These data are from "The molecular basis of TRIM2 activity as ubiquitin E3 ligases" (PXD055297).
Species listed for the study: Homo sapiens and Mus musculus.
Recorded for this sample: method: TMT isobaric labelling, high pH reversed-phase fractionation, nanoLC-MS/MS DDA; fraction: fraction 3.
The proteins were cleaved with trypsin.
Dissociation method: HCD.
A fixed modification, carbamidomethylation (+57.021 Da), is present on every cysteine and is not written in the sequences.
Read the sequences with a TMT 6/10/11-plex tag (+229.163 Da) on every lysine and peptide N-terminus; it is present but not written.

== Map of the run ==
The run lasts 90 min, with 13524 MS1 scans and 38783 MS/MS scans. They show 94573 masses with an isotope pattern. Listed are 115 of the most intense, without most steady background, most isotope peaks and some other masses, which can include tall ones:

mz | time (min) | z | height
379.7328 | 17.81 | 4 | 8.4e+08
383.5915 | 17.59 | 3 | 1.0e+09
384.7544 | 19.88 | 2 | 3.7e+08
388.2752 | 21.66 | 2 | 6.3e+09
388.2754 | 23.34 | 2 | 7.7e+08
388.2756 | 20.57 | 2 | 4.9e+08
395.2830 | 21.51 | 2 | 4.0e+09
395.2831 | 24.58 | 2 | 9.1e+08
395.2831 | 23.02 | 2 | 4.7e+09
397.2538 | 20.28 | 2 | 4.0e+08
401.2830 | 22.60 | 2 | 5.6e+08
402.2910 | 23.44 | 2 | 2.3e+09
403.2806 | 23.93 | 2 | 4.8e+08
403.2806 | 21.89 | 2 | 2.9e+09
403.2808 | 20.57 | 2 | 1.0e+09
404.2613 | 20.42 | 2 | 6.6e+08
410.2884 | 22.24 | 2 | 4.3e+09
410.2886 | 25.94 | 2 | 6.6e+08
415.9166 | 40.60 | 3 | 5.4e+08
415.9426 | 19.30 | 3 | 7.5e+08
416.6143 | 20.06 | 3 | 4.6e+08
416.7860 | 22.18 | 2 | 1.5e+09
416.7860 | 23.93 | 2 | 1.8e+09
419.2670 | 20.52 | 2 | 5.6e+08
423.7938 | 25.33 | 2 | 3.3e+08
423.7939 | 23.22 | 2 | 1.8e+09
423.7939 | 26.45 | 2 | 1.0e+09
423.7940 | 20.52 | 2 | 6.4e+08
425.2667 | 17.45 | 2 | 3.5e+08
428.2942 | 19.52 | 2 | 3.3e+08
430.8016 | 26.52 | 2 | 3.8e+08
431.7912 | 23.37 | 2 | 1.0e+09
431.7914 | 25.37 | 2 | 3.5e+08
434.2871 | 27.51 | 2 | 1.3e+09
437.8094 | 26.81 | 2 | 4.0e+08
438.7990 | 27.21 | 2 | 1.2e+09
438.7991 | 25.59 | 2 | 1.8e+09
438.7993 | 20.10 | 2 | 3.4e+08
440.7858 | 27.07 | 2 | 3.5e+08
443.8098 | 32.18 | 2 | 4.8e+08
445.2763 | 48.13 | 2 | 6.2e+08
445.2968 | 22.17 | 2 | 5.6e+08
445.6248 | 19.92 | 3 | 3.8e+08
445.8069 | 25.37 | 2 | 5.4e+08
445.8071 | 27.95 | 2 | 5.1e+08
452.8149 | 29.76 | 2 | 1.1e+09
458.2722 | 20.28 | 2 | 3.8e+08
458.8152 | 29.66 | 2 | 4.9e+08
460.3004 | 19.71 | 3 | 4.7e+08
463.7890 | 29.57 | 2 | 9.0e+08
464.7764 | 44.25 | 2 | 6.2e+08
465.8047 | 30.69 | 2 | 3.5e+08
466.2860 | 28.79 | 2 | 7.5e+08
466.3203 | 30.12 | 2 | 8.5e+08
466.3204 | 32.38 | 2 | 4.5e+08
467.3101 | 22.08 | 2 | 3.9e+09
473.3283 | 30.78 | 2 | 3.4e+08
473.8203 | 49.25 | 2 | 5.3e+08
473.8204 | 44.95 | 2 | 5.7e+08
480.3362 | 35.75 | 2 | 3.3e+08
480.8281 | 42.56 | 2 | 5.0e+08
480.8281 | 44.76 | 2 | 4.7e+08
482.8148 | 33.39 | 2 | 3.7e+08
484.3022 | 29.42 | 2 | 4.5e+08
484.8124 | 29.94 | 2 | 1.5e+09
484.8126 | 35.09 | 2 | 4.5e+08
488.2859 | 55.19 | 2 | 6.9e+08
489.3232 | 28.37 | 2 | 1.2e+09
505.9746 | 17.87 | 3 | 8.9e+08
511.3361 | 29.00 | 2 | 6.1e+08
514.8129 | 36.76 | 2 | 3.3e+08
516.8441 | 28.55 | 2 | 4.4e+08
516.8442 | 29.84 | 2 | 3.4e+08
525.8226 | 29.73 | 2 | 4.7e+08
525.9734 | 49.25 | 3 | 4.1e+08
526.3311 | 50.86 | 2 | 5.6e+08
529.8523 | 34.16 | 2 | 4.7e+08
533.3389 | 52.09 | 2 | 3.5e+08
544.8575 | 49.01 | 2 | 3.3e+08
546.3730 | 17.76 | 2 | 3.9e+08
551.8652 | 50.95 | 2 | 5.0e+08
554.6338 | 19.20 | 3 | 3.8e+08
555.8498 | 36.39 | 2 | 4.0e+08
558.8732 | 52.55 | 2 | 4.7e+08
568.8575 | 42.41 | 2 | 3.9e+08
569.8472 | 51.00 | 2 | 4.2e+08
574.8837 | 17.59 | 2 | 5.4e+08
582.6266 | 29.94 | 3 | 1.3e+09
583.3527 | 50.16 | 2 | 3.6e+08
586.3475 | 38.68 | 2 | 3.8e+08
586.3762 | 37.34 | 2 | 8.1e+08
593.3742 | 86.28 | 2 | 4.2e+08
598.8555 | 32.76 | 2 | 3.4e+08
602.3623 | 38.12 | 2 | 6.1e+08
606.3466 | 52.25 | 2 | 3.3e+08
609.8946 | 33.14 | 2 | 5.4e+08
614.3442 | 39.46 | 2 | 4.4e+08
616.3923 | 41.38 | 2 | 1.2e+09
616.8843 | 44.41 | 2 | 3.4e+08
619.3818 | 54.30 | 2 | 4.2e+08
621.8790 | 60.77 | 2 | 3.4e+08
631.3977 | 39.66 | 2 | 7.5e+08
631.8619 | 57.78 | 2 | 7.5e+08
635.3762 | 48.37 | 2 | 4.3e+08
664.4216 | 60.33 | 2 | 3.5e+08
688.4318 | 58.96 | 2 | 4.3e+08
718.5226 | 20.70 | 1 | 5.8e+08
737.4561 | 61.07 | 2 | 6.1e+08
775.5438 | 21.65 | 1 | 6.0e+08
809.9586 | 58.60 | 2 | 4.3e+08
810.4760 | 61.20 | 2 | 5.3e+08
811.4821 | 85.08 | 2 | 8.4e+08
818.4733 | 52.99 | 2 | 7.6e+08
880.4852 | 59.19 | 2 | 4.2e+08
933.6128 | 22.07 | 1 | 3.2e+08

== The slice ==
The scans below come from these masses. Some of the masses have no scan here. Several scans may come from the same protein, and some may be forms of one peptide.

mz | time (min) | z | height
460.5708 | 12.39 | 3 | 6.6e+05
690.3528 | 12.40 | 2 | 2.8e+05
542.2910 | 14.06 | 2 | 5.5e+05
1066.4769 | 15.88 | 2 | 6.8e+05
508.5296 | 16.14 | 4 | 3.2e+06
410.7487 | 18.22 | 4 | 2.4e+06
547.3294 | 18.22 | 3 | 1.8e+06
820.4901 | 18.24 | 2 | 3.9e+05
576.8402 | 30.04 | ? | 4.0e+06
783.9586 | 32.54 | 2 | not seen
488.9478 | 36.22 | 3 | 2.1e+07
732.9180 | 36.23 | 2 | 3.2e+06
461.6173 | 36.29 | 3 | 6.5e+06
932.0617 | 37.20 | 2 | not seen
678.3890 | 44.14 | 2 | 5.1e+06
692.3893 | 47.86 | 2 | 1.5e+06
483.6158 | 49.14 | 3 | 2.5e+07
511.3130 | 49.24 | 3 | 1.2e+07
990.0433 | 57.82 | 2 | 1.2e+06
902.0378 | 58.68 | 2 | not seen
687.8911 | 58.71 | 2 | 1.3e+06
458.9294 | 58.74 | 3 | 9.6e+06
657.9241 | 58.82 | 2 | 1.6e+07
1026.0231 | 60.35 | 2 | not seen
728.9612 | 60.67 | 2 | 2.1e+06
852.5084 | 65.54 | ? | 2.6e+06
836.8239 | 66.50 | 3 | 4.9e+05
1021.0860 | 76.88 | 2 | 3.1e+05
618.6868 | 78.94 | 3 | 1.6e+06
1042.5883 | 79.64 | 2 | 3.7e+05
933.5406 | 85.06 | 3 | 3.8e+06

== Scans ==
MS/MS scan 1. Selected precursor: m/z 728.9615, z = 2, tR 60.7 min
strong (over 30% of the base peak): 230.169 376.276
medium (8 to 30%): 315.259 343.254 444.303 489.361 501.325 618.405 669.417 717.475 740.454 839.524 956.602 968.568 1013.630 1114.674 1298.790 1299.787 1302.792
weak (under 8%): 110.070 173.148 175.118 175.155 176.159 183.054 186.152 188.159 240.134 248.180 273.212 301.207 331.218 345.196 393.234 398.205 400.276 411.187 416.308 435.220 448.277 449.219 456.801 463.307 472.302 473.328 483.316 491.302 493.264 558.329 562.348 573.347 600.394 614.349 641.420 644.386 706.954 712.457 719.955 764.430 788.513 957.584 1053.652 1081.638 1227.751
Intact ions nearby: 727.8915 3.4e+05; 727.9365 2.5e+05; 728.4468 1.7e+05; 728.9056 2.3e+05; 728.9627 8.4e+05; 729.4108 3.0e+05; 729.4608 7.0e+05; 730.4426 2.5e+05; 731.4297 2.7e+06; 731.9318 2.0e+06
Match: LTGPAAVELK
Assignment confidence: 99%
Ions assigned:
230.169  whole tag
240.134  int(PAA)
315.259  a1
343.254  b1
376.276  y1
416.308  a2
444.303  b2
473.328  a3
483.316  b3-H2O
489.361  y2
501.325  b3
600.394  y3-H2O
618.405  y3
641.420  a5
669.417  b5
712.457  a6
717.475  y4
719.955  prec-H2O^2
740.454  b6
788.513  y5
839.524  b7
956.602  y7
968.568  b8
1013.630  y8
1053.652  a9
1081.638  b9
1114.674  y9

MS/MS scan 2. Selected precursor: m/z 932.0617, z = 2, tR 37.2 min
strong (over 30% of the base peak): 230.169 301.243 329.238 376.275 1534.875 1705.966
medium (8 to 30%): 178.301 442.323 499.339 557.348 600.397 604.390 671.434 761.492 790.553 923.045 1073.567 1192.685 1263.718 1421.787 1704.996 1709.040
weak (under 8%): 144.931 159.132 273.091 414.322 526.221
Match: VLGTAGSEEGKK
Assignment confidence: 99%
Ions assigned:
230.169  whole tag
301.243  a1
329.238  b1
376.275  y1
414.322  a2
442.323  b2
499.339  b3
600.397  b4
671.434  b5
790.553  y3
923.045  prec-H2O^2
1073.567  b9
1192.685  y7
1263.718  y8
1421.787  y10
1534.875  y11

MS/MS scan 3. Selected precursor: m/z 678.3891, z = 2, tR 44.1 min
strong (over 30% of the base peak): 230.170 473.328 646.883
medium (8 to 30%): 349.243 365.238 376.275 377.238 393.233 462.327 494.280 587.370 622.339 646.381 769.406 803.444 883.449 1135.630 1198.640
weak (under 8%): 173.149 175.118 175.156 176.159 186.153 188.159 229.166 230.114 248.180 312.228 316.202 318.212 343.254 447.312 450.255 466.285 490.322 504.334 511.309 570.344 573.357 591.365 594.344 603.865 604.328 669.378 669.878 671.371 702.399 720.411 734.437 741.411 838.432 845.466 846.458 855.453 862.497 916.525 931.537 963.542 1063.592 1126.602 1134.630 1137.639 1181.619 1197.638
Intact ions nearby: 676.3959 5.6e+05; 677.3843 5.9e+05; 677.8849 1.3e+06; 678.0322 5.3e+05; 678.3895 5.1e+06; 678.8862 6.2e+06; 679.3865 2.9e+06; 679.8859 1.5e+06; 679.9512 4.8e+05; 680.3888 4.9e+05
Match: YTQFNPK
Assignment confidence: 99%
Ions assigned:
230.170  whole tag
365.238  a1
376.275  y1
393.233  b1
466.285  a2
473.328  y2
494.280  b2
570.344  y3-NH3
587.370  y3
594.344  a3
604.328  b3-H2O
622.339  b3
669.378  prec-H2O^2
669.878  prec-NH3^2
734.437  y4
741.411  a4
769.406  b4
845.466  y5-NH3
855.453  a5
862.497  y5
883.449  b5
963.542  y6

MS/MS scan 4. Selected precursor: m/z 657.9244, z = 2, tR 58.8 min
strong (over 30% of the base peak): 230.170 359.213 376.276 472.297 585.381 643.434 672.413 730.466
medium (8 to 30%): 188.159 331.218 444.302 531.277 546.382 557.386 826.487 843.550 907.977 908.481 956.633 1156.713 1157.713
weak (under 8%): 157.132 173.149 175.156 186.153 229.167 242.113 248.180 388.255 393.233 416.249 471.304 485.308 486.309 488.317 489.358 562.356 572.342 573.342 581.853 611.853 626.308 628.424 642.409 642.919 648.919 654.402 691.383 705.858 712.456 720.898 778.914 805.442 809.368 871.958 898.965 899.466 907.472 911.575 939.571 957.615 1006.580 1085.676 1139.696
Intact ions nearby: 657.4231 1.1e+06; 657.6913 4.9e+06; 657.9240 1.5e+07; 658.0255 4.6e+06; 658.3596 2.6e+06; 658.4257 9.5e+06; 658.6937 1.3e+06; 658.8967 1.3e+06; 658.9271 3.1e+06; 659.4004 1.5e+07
Match: ELLSPGIK
Assignment confidence: 99%
Ions assigned:
230.170  whole tag
242.113  int(SPG)
331.218  a1
359.213  b1
376.276  y1
444.302  a2
472.297  b2
489.358  y2
546.382  y3
557.386  a3
585.381  b3
643.434  y4
648.919  prec-H2O^2
654.402  b4-H2O
672.413  b4
712.456  y5-H2O
730.466  y5
826.487  b6
843.550  y6
911.575  a7
939.571  b7
956.633  y7

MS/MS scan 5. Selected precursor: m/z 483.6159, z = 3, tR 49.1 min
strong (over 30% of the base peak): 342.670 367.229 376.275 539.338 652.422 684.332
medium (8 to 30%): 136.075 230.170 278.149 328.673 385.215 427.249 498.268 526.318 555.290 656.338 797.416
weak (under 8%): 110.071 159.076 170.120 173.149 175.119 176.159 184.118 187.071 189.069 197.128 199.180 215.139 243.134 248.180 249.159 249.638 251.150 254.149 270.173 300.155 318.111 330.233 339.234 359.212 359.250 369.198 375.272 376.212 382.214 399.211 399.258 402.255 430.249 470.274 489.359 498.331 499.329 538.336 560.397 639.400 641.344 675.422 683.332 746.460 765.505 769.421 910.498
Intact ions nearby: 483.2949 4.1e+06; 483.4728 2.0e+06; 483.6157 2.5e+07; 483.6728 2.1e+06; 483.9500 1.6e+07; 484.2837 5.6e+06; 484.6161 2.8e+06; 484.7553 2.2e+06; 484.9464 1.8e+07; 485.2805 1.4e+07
Match: HMGEILYK
Assignment confidence: 99%
Ions assigned:
110.071  imm(H)
136.075  imm(Y)
159.076  int(GE-CO)
184.118  b1^2
187.071  int(GE)
189.069  int(MG)
215.139  int(EI-CO)
230.170  whole tag
243.134  int(EI)
249.638  b2^2
270.173  y2^2
278.149  b3^2
300.155  int(GEI)
318.111  int(MGE)
339.234  a1
342.670  b4^2
359.250  y1-NH3
367.229  b1
376.275  y1
399.211  b5^2
470.274  a2
498.268  b2
539.338  y2
555.290  b3
652.422  y3
656.338  a4
684.332  b4
765.505  y4
769.421  a5
797.416  b5
910.498  b6

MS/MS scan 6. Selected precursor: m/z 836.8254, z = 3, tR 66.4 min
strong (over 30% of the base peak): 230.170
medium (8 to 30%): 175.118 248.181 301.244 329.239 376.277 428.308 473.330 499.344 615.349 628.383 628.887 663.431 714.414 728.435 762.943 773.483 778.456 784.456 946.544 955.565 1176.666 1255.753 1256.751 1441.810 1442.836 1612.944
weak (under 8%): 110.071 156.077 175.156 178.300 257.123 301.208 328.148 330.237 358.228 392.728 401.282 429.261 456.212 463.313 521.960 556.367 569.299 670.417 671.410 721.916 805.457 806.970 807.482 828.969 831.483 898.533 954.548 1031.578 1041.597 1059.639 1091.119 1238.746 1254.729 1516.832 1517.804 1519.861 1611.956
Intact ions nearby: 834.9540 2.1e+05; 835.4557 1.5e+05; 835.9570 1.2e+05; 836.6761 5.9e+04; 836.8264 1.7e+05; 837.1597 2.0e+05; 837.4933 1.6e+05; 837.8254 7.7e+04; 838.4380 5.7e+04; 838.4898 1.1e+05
Match: VVAGNNIGIGEPSKPSELLR
Assignment confidence: 99%
Ions assigned:
175.118  y1
230.170  whole tag
301.244  a1
329.239  b1
401.282  y3
428.308  b2
499.344  b3
556.367  b4
628.383  y9^2
628.887  y9^2 isotope
670.417  b5
714.414  y6
784.456  b6
946.544  b15^2
954.548  b8
1238.746  y9-NH3
1254.729  prec^2
1255.753  y9
1256.751  y9 isotope
1441.810  y11
1611.956  y13

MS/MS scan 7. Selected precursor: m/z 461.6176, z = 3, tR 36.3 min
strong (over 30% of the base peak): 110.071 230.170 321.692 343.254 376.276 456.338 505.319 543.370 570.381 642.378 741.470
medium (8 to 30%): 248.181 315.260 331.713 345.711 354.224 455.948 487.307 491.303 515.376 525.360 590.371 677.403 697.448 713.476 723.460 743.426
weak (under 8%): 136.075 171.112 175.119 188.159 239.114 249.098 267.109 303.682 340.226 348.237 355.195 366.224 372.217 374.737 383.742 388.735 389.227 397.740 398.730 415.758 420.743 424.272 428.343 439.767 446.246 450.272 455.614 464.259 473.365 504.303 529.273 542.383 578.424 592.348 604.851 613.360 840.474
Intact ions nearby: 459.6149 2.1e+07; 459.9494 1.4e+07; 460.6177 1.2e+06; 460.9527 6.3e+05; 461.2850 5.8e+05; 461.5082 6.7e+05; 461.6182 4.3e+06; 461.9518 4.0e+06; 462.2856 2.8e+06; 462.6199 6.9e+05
Match: LLSPTHEK
Assignment confidence: 99%
Ions assigned:
110.071  imm(H)
230.170  whole tag
239.114  int(TH)
249.098  int(HE-H2O)
267.109  int(HE)
315.260  a1
321.692  y3^2
343.254  b1
372.217  y4^2
376.276  y1
420.743  y5^2
428.343  a2
439.767  b6^2
455.614  prec-H2O^3
455.948  prec-NH3^3
456.338  b2
464.259  y6^2
487.307  y2-H2O
505.319  y2
515.376  a3
525.360  b3-H2O
543.370  b3
642.378  y3
713.476  a5
723.460  b5-H2O
741.470  b5
743.426  y4
840.474  y5

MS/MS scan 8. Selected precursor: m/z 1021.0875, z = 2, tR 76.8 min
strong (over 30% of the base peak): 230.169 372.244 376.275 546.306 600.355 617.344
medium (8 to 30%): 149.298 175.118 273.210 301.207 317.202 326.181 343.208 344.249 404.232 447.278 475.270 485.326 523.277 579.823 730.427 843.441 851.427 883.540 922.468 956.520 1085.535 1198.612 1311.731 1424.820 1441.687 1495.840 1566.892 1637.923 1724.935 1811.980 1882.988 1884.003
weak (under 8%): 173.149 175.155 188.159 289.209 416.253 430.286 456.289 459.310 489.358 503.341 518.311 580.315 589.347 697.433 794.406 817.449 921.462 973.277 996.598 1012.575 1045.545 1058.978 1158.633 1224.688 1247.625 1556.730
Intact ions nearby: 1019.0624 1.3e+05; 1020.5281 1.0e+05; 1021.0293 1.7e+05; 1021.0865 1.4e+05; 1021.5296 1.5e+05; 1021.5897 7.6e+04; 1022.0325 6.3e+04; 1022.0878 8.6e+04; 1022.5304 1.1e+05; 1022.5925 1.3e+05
Match: SSAAALSNNLSVLQLPAR
Assignment confidence: 99%
Ions assigned:
175.118  y1
230.169  whole tag
289.209  a1
317.202  b1
326.181  y3-NH3
343.208  y3
404.232  b2
447.278  a3
456.289  y4
475.270  b3
518.311  a4
546.306  b4
589.347  a5
617.344  b5
697.433  y6
730.427  b6
817.449  b7
883.540  y8
1012.575  prec-NH3^2
1045.545  b9
1158.633  b10
1224.688  y11
1311.731  y12
1424.820  y13
1495.840  y14
1566.892  y15
1637.923  y16

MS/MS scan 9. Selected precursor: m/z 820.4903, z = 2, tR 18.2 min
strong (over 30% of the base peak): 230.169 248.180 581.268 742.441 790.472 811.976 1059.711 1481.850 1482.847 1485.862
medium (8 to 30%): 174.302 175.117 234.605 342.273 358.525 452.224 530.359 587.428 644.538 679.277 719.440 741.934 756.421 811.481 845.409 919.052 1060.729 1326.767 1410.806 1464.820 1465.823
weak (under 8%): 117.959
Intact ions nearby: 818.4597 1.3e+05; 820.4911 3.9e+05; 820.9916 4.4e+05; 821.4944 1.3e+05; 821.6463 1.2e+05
Match: KKDENYR
Assignment confidence: 85%
Ions assigned:
175.117  y1
230.169  whole tag
452.224  y3
581.268  y4
587.428  b1
811.481  prec-H2O^2
811.976  prec-NH3^2
1059.711  b3

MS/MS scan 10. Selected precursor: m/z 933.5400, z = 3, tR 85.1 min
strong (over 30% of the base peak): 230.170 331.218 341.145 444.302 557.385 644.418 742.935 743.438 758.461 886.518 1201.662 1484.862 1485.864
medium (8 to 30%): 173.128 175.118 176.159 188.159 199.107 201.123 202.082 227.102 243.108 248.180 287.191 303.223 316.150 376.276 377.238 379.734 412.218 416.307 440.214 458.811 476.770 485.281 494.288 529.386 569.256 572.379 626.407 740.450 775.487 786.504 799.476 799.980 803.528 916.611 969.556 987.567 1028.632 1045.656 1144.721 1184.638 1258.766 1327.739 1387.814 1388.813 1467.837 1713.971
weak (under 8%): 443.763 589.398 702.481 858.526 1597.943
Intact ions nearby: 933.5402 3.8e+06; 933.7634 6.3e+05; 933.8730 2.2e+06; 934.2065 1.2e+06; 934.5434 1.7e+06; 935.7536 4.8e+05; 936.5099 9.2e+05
Match: TILSNQTVDIPENVEITLKGR
Assignment confidence: 99%
Ions assigned:
173.128  int(LS-CO)
175.118  y1
199.107  int(PE-CO)
201.123  int(LS)
202.082  int(SN)
227.102  int(PE)
230.170  whole tag
243.108  int(NQ)
303.223  a1
316.150  int(TVD)
331.218  b1
341.145  int(PEN)
416.307  a2
440.214  int(PENV)
444.302  b2
458.811  y6^2
529.386  a3
557.385  b3
569.256  int(PENVE)
589.398  y3
626.407  b4-H2O
644.418  b4
702.481  y4
740.450  b5-H2O
742.935  y11^2
743.438  y11^2 isotope
758.461  b5
786.504  y5-NH3
799.476  y12^2
799.980  y12^2 isotope
803.528  y5
858.526  a6
886.518  b6
916.611  y6
969.556  b7-H2O
987.567  b7
1028.632  y7-NH3
1045.656  y7
1144.721  y8
1184.638  b9-NH3
1201.662  b9
1258.766  y9
1387.814  y10
1388.813  y10 isotope
1467.837  y11-NH3
1484.862  y11
1485.864  y11 isotope
1597.943  y12

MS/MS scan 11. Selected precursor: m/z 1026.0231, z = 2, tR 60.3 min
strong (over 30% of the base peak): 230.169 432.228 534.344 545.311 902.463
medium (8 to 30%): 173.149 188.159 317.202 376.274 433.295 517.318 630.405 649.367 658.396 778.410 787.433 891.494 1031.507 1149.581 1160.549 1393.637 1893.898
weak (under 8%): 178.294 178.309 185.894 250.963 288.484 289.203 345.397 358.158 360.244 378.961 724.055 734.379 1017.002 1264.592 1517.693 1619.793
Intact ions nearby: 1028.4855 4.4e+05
Match: SDLIEDEELEDTGK
Assignment confidence: 99%
Ions assigned:
230.169  whole tag
289.203  a1
317.202  b1
358.158  int(IED)
376.274  y1
432.228  b2
433.295  y2
517.318  a3
534.344  y3
545.311  b3
649.367  y4
658.396  b4
778.410  y5
787.433  b5
891.494  y6
902.463  b6
1017.002  prec-H2O^2
1031.507  b7
1149.581  y8
1160.549  b8
1264.592  y9
1393.637  y10
1517.693  b11
1619.793  y12

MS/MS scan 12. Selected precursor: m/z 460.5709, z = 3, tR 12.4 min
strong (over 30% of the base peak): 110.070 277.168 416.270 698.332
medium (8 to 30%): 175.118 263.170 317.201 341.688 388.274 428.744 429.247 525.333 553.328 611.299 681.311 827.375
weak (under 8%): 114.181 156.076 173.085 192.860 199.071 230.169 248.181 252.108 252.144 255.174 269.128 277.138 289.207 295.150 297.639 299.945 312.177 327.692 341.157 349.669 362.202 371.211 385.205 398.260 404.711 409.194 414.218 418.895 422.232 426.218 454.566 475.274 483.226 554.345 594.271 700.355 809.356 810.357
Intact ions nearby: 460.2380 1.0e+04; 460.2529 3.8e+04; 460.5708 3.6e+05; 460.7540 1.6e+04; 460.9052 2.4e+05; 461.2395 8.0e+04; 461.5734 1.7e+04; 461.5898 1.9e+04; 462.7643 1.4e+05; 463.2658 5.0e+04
Match: SVHESGQNHR
Assignment confidence: 99%
Ions assigned:
110.070  imm(H)
175.118  y1
230.169  whole tag
252.108  int(NH)
269.128  y4-NH3^2
277.168  b3^2
289.207  a1
295.150  y2-NH3
297.639  y5-NH3^2
312.177  y2
317.201  b1
341.157  y6-NH3^2
341.688  b4^2
349.669  y6^2
385.205  b5^2
388.274  a2
398.260  b2-H2O
404.711  b6-H2O^2
409.194  y3-NH3
416.270  b2
426.218  y3
454.566  prec-H2O^3
525.333  a3
553.328  b3
594.271  y5-NH3
611.299  y5
681.311  y6-NH3
698.332  y6
809.356  y7-H2O
827.375  y7

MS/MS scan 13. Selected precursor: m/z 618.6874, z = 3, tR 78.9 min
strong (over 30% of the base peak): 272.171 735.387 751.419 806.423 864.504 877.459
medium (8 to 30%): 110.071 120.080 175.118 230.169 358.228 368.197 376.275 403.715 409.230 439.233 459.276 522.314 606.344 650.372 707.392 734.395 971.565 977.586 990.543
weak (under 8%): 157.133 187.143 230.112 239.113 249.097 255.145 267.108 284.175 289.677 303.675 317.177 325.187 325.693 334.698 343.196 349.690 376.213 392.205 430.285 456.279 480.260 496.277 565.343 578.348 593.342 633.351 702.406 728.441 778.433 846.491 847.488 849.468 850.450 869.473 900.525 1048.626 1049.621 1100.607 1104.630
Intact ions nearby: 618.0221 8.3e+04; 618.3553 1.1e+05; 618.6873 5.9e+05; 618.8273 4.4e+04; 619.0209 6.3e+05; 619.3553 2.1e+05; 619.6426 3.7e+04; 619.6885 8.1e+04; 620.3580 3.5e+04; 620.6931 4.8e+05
Match: QTFEAAILTQLHPR
Assignment confidence: 99%
Ions assigned:
110.071  imm(H)
120.080  imm(F)
175.118  y1
230.112  int(TQ)
230.169  whole tag
255.145  y2-NH3
272.171  y2
317.177  y5-NH3^2
325.187  int(LTQ-H2O)
325.693  y5^2
343.196  int(LTQ)
358.228  b1
376.213  y6^2
392.205  y3-NH3
409.230  y3
456.279  int(ILTQ)
459.276  b2
522.314  y4
578.348  a3
606.344  b3
633.351  y5-NH3
650.372  y5
707.392  a4
734.395  y6-NH3
735.387  b4
751.419  y6
778.433  a5
806.423  b5
846.491  y7-H2O
849.468  a6
864.504  y7
877.459  b6
977.586  y8
990.543  b7
1048.626  y9
1049.621  y9 isotope

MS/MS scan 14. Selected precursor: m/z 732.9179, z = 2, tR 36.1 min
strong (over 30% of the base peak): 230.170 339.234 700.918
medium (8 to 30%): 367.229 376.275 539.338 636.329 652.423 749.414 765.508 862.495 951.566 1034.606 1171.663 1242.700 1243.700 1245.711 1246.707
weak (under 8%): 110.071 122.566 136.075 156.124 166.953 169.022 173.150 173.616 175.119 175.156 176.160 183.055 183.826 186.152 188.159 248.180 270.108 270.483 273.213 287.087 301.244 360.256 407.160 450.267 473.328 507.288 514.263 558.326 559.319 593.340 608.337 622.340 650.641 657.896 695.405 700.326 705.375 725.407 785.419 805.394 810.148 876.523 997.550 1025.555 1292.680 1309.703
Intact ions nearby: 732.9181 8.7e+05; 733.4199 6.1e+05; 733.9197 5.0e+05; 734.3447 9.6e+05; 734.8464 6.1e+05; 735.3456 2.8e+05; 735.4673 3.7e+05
Relative to scan 5, this peptide measures about 16.00 Da heavier. Recurring here: scan 5's b1, y1, y2, y3 and y4. Shifted by that mass: that scan's b2 to 514.263, b4 to 700.326.
Match: HM[Oxidation]GEILYK
Assignment confidence: 99%
Ions assigned:
110.071  imm(H)
136.075  imm(Y)
230.170  whole tag
339.234  a1
367.229  b1
376.275  y1
450.267  b2-CH4SO
507.288  b3-CH4SO
514.263  b2
539.338  y2
636.329  b4-CH4SO
652.423  y3
700.326  b4
700.918  prec-CH4SO^2
749.414  b5-CH4SO
765.508  y4
862.495  b6-CH4SO
951.566  y6
1025.555  b7-CH4SO
1034.606  y7-CH4SO

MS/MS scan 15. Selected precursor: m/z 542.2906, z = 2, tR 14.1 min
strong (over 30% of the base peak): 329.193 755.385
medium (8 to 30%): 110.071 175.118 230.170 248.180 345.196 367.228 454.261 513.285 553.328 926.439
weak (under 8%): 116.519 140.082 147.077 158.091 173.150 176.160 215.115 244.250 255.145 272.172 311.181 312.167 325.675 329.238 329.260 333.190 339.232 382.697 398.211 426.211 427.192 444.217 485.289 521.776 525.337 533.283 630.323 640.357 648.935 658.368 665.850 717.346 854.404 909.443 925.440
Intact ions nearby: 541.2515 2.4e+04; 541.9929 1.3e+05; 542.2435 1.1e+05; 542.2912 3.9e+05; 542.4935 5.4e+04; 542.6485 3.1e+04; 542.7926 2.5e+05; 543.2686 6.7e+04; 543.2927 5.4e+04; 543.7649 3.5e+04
Match: HSVSN[Deamidated]GPR
Assignment confidence: 99%
Ions assigned:
110.071  imm(H)
158.091  y1-NH3
175.118  y1
230.170  whole tag
255.145  y2-NH3
272.172  y2
311.181  y3-H2O
312.167  y3-NH3
329.193  y3
339.232  a1
367.228  b1
426.211  y4-H2O
427.192  y4-NH3
444.217  y4
454.261  b2
525.337  a3
533.283  prec-H2O^2
553.328  b3
630.323  y6
640.357  b4
717.346  y7
755.385  b5

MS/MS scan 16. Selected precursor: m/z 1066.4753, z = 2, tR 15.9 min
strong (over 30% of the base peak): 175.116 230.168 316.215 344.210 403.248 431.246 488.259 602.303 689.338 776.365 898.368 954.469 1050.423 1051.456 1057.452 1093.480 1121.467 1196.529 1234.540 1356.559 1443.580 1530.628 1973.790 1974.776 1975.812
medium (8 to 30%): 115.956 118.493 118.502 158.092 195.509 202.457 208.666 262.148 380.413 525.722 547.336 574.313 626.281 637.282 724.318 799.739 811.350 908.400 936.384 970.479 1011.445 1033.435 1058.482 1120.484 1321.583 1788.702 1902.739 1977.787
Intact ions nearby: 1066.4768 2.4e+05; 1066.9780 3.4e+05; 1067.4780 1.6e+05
Match: NSGNSSCGGAISSSSSNSSR
Assignment confidence: 99%
Ions assigned:
158.092  y1-NH3
175.116  y1
230.168  whole tag
262.148  y2
316.215  a1
344.210  b1
403.248  a2
431.246  b2
488.259  b3
602.303  b4
637.282  y6
689.338  b5
724.318  y7
776.365  b6
811.350  y8
898.368  y9
908.400  a7
936.384  b7
1011.445  y10
1050.423  b9
1057.452  prec-H2O^2
1093.480  a10
1121.467  b10
1196.529  y13
1234.540  b11
1321.583  b12
1356.559  y14
1443.580  y15
1530.628  y16
1788.702  y19

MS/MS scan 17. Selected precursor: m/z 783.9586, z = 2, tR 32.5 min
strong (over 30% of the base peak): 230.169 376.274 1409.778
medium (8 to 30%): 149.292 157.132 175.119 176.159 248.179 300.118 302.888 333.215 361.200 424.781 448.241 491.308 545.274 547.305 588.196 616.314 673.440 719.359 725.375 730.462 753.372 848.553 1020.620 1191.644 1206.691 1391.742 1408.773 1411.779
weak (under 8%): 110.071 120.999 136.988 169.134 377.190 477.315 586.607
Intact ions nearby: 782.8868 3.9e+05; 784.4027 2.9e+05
Match: MSVGDKDK
Assignment confidence: 99%
Ions assigned:
230.169  whole tag
333.215  a1
376.274  y1
448.241  b2
491.308  y2
547.305  b3
719.359  b5
848.553  y3
1020.620  y5
1191.644  b7
1206.691  y7

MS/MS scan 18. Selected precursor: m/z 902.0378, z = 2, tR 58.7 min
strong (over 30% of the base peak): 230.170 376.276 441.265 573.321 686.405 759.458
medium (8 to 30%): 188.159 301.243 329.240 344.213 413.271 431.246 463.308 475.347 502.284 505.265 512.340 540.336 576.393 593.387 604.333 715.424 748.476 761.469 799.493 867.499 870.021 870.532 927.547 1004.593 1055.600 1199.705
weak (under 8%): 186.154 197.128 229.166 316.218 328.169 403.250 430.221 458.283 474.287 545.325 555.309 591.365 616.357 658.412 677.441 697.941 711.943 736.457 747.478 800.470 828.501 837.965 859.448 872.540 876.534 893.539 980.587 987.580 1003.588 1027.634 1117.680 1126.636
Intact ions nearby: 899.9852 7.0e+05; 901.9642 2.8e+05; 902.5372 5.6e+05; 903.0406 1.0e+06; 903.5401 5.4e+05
Match: NSAALIQQATTVK
Assignment confidence: 99%
Ions assigned:
230.170  whole tag
316.218  a1
344.213  b1
376.276  y1
403.250  a2
431.246  b2
474.287  a3
475.347  y2
502.284  b3
545.325  a4
555.309  b4-H2O
573.321  b4
576.393  y3
658.412  a5
677.441  y4
686.405  b5
748.476  y5
799.493  b6
876.534  y6
927.547  b7
1004.593  y7
1055.600  b8
1117.680  y8
1126.636  b9

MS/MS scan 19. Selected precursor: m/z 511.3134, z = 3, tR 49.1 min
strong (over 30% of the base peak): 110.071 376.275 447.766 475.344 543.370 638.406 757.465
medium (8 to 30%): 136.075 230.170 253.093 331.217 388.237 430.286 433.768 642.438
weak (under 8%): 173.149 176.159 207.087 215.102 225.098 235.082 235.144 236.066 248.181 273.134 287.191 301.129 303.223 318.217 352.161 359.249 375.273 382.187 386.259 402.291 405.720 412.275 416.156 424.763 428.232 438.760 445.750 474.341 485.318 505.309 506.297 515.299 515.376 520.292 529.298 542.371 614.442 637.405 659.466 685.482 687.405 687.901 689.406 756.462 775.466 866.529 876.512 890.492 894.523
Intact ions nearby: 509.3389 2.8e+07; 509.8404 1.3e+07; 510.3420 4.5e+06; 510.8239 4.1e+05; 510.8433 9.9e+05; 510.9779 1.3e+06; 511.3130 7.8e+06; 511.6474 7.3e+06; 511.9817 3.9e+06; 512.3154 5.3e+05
Match: TVLVDHYVK
Assignment confidence: 99%
Ions assigned:
110.071  imm(H)
136.075  imm(Y)
215.102  int(VD)
225.098  int(DH-CO)
230.170  whole tag
253.093  int(DH)
273.134  int(HY-CO)
301.129  int(HY)
303.223  a1
331.217  b1
352.161  int(VDH)
359.249  y1-NH3
376.275  y1
388.237  y4^2
402.291  a2
412.275  b2-H2O
416.156  int(DHY)
430.286  b2
438.760  b6-H2O^2
445.750  y5^2
447.766  b6^2
475.344  y2
505.309  prec-H2O^3
515.376  a3
520.292  b7-H2O^2
529.298  b7^2
543.370  b3
614.442  a4
638.406  y3
642.438  b4
757.465  b5
775.466  y4
866.529  a6
876.512  b6-H2O
890.492  y5
894.523  b6

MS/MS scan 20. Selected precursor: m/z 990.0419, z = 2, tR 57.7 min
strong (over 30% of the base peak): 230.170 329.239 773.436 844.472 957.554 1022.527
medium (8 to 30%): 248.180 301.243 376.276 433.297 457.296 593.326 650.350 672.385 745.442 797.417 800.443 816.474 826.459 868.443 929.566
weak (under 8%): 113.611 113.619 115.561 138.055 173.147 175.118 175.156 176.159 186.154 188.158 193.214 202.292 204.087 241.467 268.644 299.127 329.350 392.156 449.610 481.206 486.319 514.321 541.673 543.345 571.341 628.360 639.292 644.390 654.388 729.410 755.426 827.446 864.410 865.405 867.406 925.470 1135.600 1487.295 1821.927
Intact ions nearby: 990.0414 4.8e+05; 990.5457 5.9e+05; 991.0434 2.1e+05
Match: VQGGTTAIPGAFGCGK
Assignment confidence: 99%
Ions assigned:
230.170  whole tag
301.243  a1
329.239  b1
376.276  y1
433.297  y2
457.296  b2
486.319  a3
514.321  b3
543.345  a4
571.341  b4
593.326  y3
644.390  a5
650.350  y4
672.385  b5
745.442  a6
755.426  b6-H2O
773.436  b6
797.417  y5
816.474  a7
826.459  b7-H2O
827.446  b7-NH3
844.472  b7
868.443  y6
925.470  y7
929.566  a8
957.554  b8
1022.527  y8
1135.600  y9

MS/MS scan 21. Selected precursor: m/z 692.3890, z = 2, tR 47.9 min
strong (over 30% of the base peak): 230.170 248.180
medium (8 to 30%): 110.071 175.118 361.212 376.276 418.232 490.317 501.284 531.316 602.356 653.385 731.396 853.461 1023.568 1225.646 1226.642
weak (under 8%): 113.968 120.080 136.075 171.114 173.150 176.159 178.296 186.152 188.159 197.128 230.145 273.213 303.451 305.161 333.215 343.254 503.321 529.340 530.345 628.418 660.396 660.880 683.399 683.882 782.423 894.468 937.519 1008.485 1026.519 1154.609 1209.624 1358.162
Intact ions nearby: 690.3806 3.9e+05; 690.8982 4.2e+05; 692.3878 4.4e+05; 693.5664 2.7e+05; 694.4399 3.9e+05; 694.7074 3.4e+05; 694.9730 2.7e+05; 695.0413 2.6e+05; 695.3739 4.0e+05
Match: MGIAEYNK
Assignment confidence: 99%
Ions assigned:
136.075  imm(Y)
230.170  whole tag
333.215  a1
361.212  b1
376.276  y1
418.232  b2
490.317  y2
503.321  a3
531.316  b3
602.356  b4
653.385  y3
683.882  prec-NH3^2
731.396  b5
782.423  y4
853.461  y5
894.468  b6
1023.568  y7

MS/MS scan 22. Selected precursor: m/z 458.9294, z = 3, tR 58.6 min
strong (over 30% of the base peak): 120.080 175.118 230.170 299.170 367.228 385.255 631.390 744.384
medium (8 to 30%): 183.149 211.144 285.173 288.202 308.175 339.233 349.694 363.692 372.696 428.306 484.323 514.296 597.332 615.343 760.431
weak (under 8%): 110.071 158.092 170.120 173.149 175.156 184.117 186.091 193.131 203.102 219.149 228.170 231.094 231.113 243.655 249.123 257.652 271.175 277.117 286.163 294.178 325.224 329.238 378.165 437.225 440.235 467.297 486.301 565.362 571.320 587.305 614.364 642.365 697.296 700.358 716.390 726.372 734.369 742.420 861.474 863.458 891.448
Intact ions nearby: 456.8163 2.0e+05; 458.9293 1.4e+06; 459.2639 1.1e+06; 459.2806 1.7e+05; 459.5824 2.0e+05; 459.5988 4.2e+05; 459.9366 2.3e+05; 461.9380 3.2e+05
Match: HFTEFVPLR
Assignment confidence: 99%
Ions assigned:
110.071  imm(H)
120.080  imm(F)
158.092  y1-NH3
175.118  y1
183.149  int(PL-CO)
184.117  b1^2
193.131  y3^2
211.144  int(PL)
230.170  whole tag
231.113  int(FT-H2O)
249.123  int(FT)
257.652  b2^2
271.175  y2-NH3
277.117  int(EF)
288.202  y2
299.170  b3-H2O^2
308.175  b3^2
339.233  a1
363.692  b4-H2O^2
367.228  b1
372.696  b4^2
378.165  int(FTE)
385.255  y3
437.225  b5-H2O^2
467.297  y4-NH3
484.323  y4
486.301  a2
514.296  b2
597.332  b3-H2O
614.364  y5-NH3
615.343  b3
631.390  y5
716.390  a4
726.372  b4-H2O
742.420  y6-H2O
744.384  b4
760.431  y6
861.474  y7
863.458  a5
891.448  b5

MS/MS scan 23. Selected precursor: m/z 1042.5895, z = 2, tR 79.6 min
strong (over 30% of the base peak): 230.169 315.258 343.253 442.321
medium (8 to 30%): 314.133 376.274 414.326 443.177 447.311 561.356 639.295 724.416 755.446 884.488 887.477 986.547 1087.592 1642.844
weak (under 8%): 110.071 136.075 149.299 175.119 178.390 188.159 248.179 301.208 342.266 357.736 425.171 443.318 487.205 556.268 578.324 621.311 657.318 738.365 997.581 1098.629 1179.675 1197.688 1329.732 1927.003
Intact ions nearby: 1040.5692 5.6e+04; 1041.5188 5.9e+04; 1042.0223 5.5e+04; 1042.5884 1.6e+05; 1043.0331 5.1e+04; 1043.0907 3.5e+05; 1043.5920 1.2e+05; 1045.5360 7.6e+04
Match: LVPTDEITVYYNAK
Assignment confidence: 99%
Ions assigned:
136.075  imm(Y)
230.169  whole tag
314.133  int(PTD)
315.258  a1
343.253  b1
376.274  y1
414.326  a2
442.321  b2
443.177  int(PTDE)
447.311  y2
561.356  y3
724.416  y4
755.446  b5
884.488  b6
887.477  y5
986.547  y6
997.581  b7
1087.592  y7
1098.629  b8
1179.675  b9-H2O
1197.688  b9
1329.732  y9
1642.844  y12

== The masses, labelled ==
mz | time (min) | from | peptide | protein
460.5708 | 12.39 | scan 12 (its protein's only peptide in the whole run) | SVHESGQNHR | Ppp1r9a (rests on one peptide)
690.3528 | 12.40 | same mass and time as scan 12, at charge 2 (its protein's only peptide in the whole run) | SVHESGQNHR | Ppp1r9a (rests on one peptide)
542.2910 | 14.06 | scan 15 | HSVSN[Deamidated]GPR | Usp10
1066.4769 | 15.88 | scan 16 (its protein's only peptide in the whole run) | NSGNSSCGGAISSSSSNSSR | Osbpl11 (rests on one peptide)
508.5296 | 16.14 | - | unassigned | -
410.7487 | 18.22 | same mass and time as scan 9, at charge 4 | KKDENYR | Pard3
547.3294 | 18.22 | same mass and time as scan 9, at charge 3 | KKDENYR | Pard3
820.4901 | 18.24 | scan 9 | KKDENYR | Pard3
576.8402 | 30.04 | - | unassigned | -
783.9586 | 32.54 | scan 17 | MSVGDKDK | Cryz
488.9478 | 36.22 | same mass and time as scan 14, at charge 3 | HM[Oxidation]GEILYK | Atp6v1a
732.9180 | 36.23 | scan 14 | HM[Oxidation]GEILYK | Atp6v1a
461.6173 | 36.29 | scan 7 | LLSPTHEK | Usp10
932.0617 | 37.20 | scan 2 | VLGTAGSEEGKK | Cryz
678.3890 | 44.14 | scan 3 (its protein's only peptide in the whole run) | YTQFNPK | Gne (rests on one peptide)
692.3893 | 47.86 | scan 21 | MGIAEYNK | Iars1
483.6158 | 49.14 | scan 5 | HMGEILYK | Atp6v1a
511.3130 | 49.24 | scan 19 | TVLVDHYVK | Iars1
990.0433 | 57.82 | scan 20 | VQGGTTAIPGAFGCGK | Atp6v1a
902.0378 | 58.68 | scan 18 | NSAALIQQATTVK | Rpl9
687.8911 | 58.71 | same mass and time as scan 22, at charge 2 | HFTEFVPLR | Atp6v1a
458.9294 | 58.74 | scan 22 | HFTEFVPLR | Atp6v1a
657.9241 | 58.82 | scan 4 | ELLSPGIK | Usp10
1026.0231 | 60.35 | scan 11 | SDLIEDEELEDTGK | Usp10
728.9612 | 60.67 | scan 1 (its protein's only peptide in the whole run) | LTGPAAVELK | Ppp1r13b (rests on one peptide)
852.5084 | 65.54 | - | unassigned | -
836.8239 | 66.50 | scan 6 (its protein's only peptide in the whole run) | VVAGNNIGIGEPSKPSELLR | Cntn6 (rests on one peptide)
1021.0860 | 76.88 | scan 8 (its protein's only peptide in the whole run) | SSAAALSNNLSVLQLPAR | Wdr54 (rests on one peptide)
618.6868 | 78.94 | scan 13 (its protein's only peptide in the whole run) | QTFEAAILTQLHPR | Exosc4 (rests on one peptide)
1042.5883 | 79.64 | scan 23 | LVPTDEITVYYNAK | Iars1
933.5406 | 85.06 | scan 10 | TILSNQTVDIPENVEITLKGR | Rpl9

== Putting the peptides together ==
- Scans 2 and 17: 2 peptides of Quinone oxidoreductase (Cryz, P47199). These scans cover residues 176-187 and 211-218 of its 331 residues.
- Scans 4, 7, 11 and 15: 4 peptides of Ubiquitin carboxyl-terminal hydrolase 10 (Usp10, P52479). These scans cover residues 539-568 and 709-716 of its 792 residues.
- Scans 5, 14, 20 and 22: 3 peptides of V-type proton ATPase catalytic subunit A (Atp6v1a, P50516). These scans cover residues 241-256, 468-476 and 573-580 of its 617 residues.
- Scans 10 and 18: 2 peptides of Large ribosomal subunit protein uL6 (Rpl9, P51410). These scans cover residues 3-23 and 156-168 of its 192 residues.
- Scans 19, 21 and 23: 3 peptides of Isoleucine--tRNA ligase, cytoplasmic (Iars1, Q8BU30). These scans cover residues 111-118, 306-314 and 1003-1016 of its 1262 residues.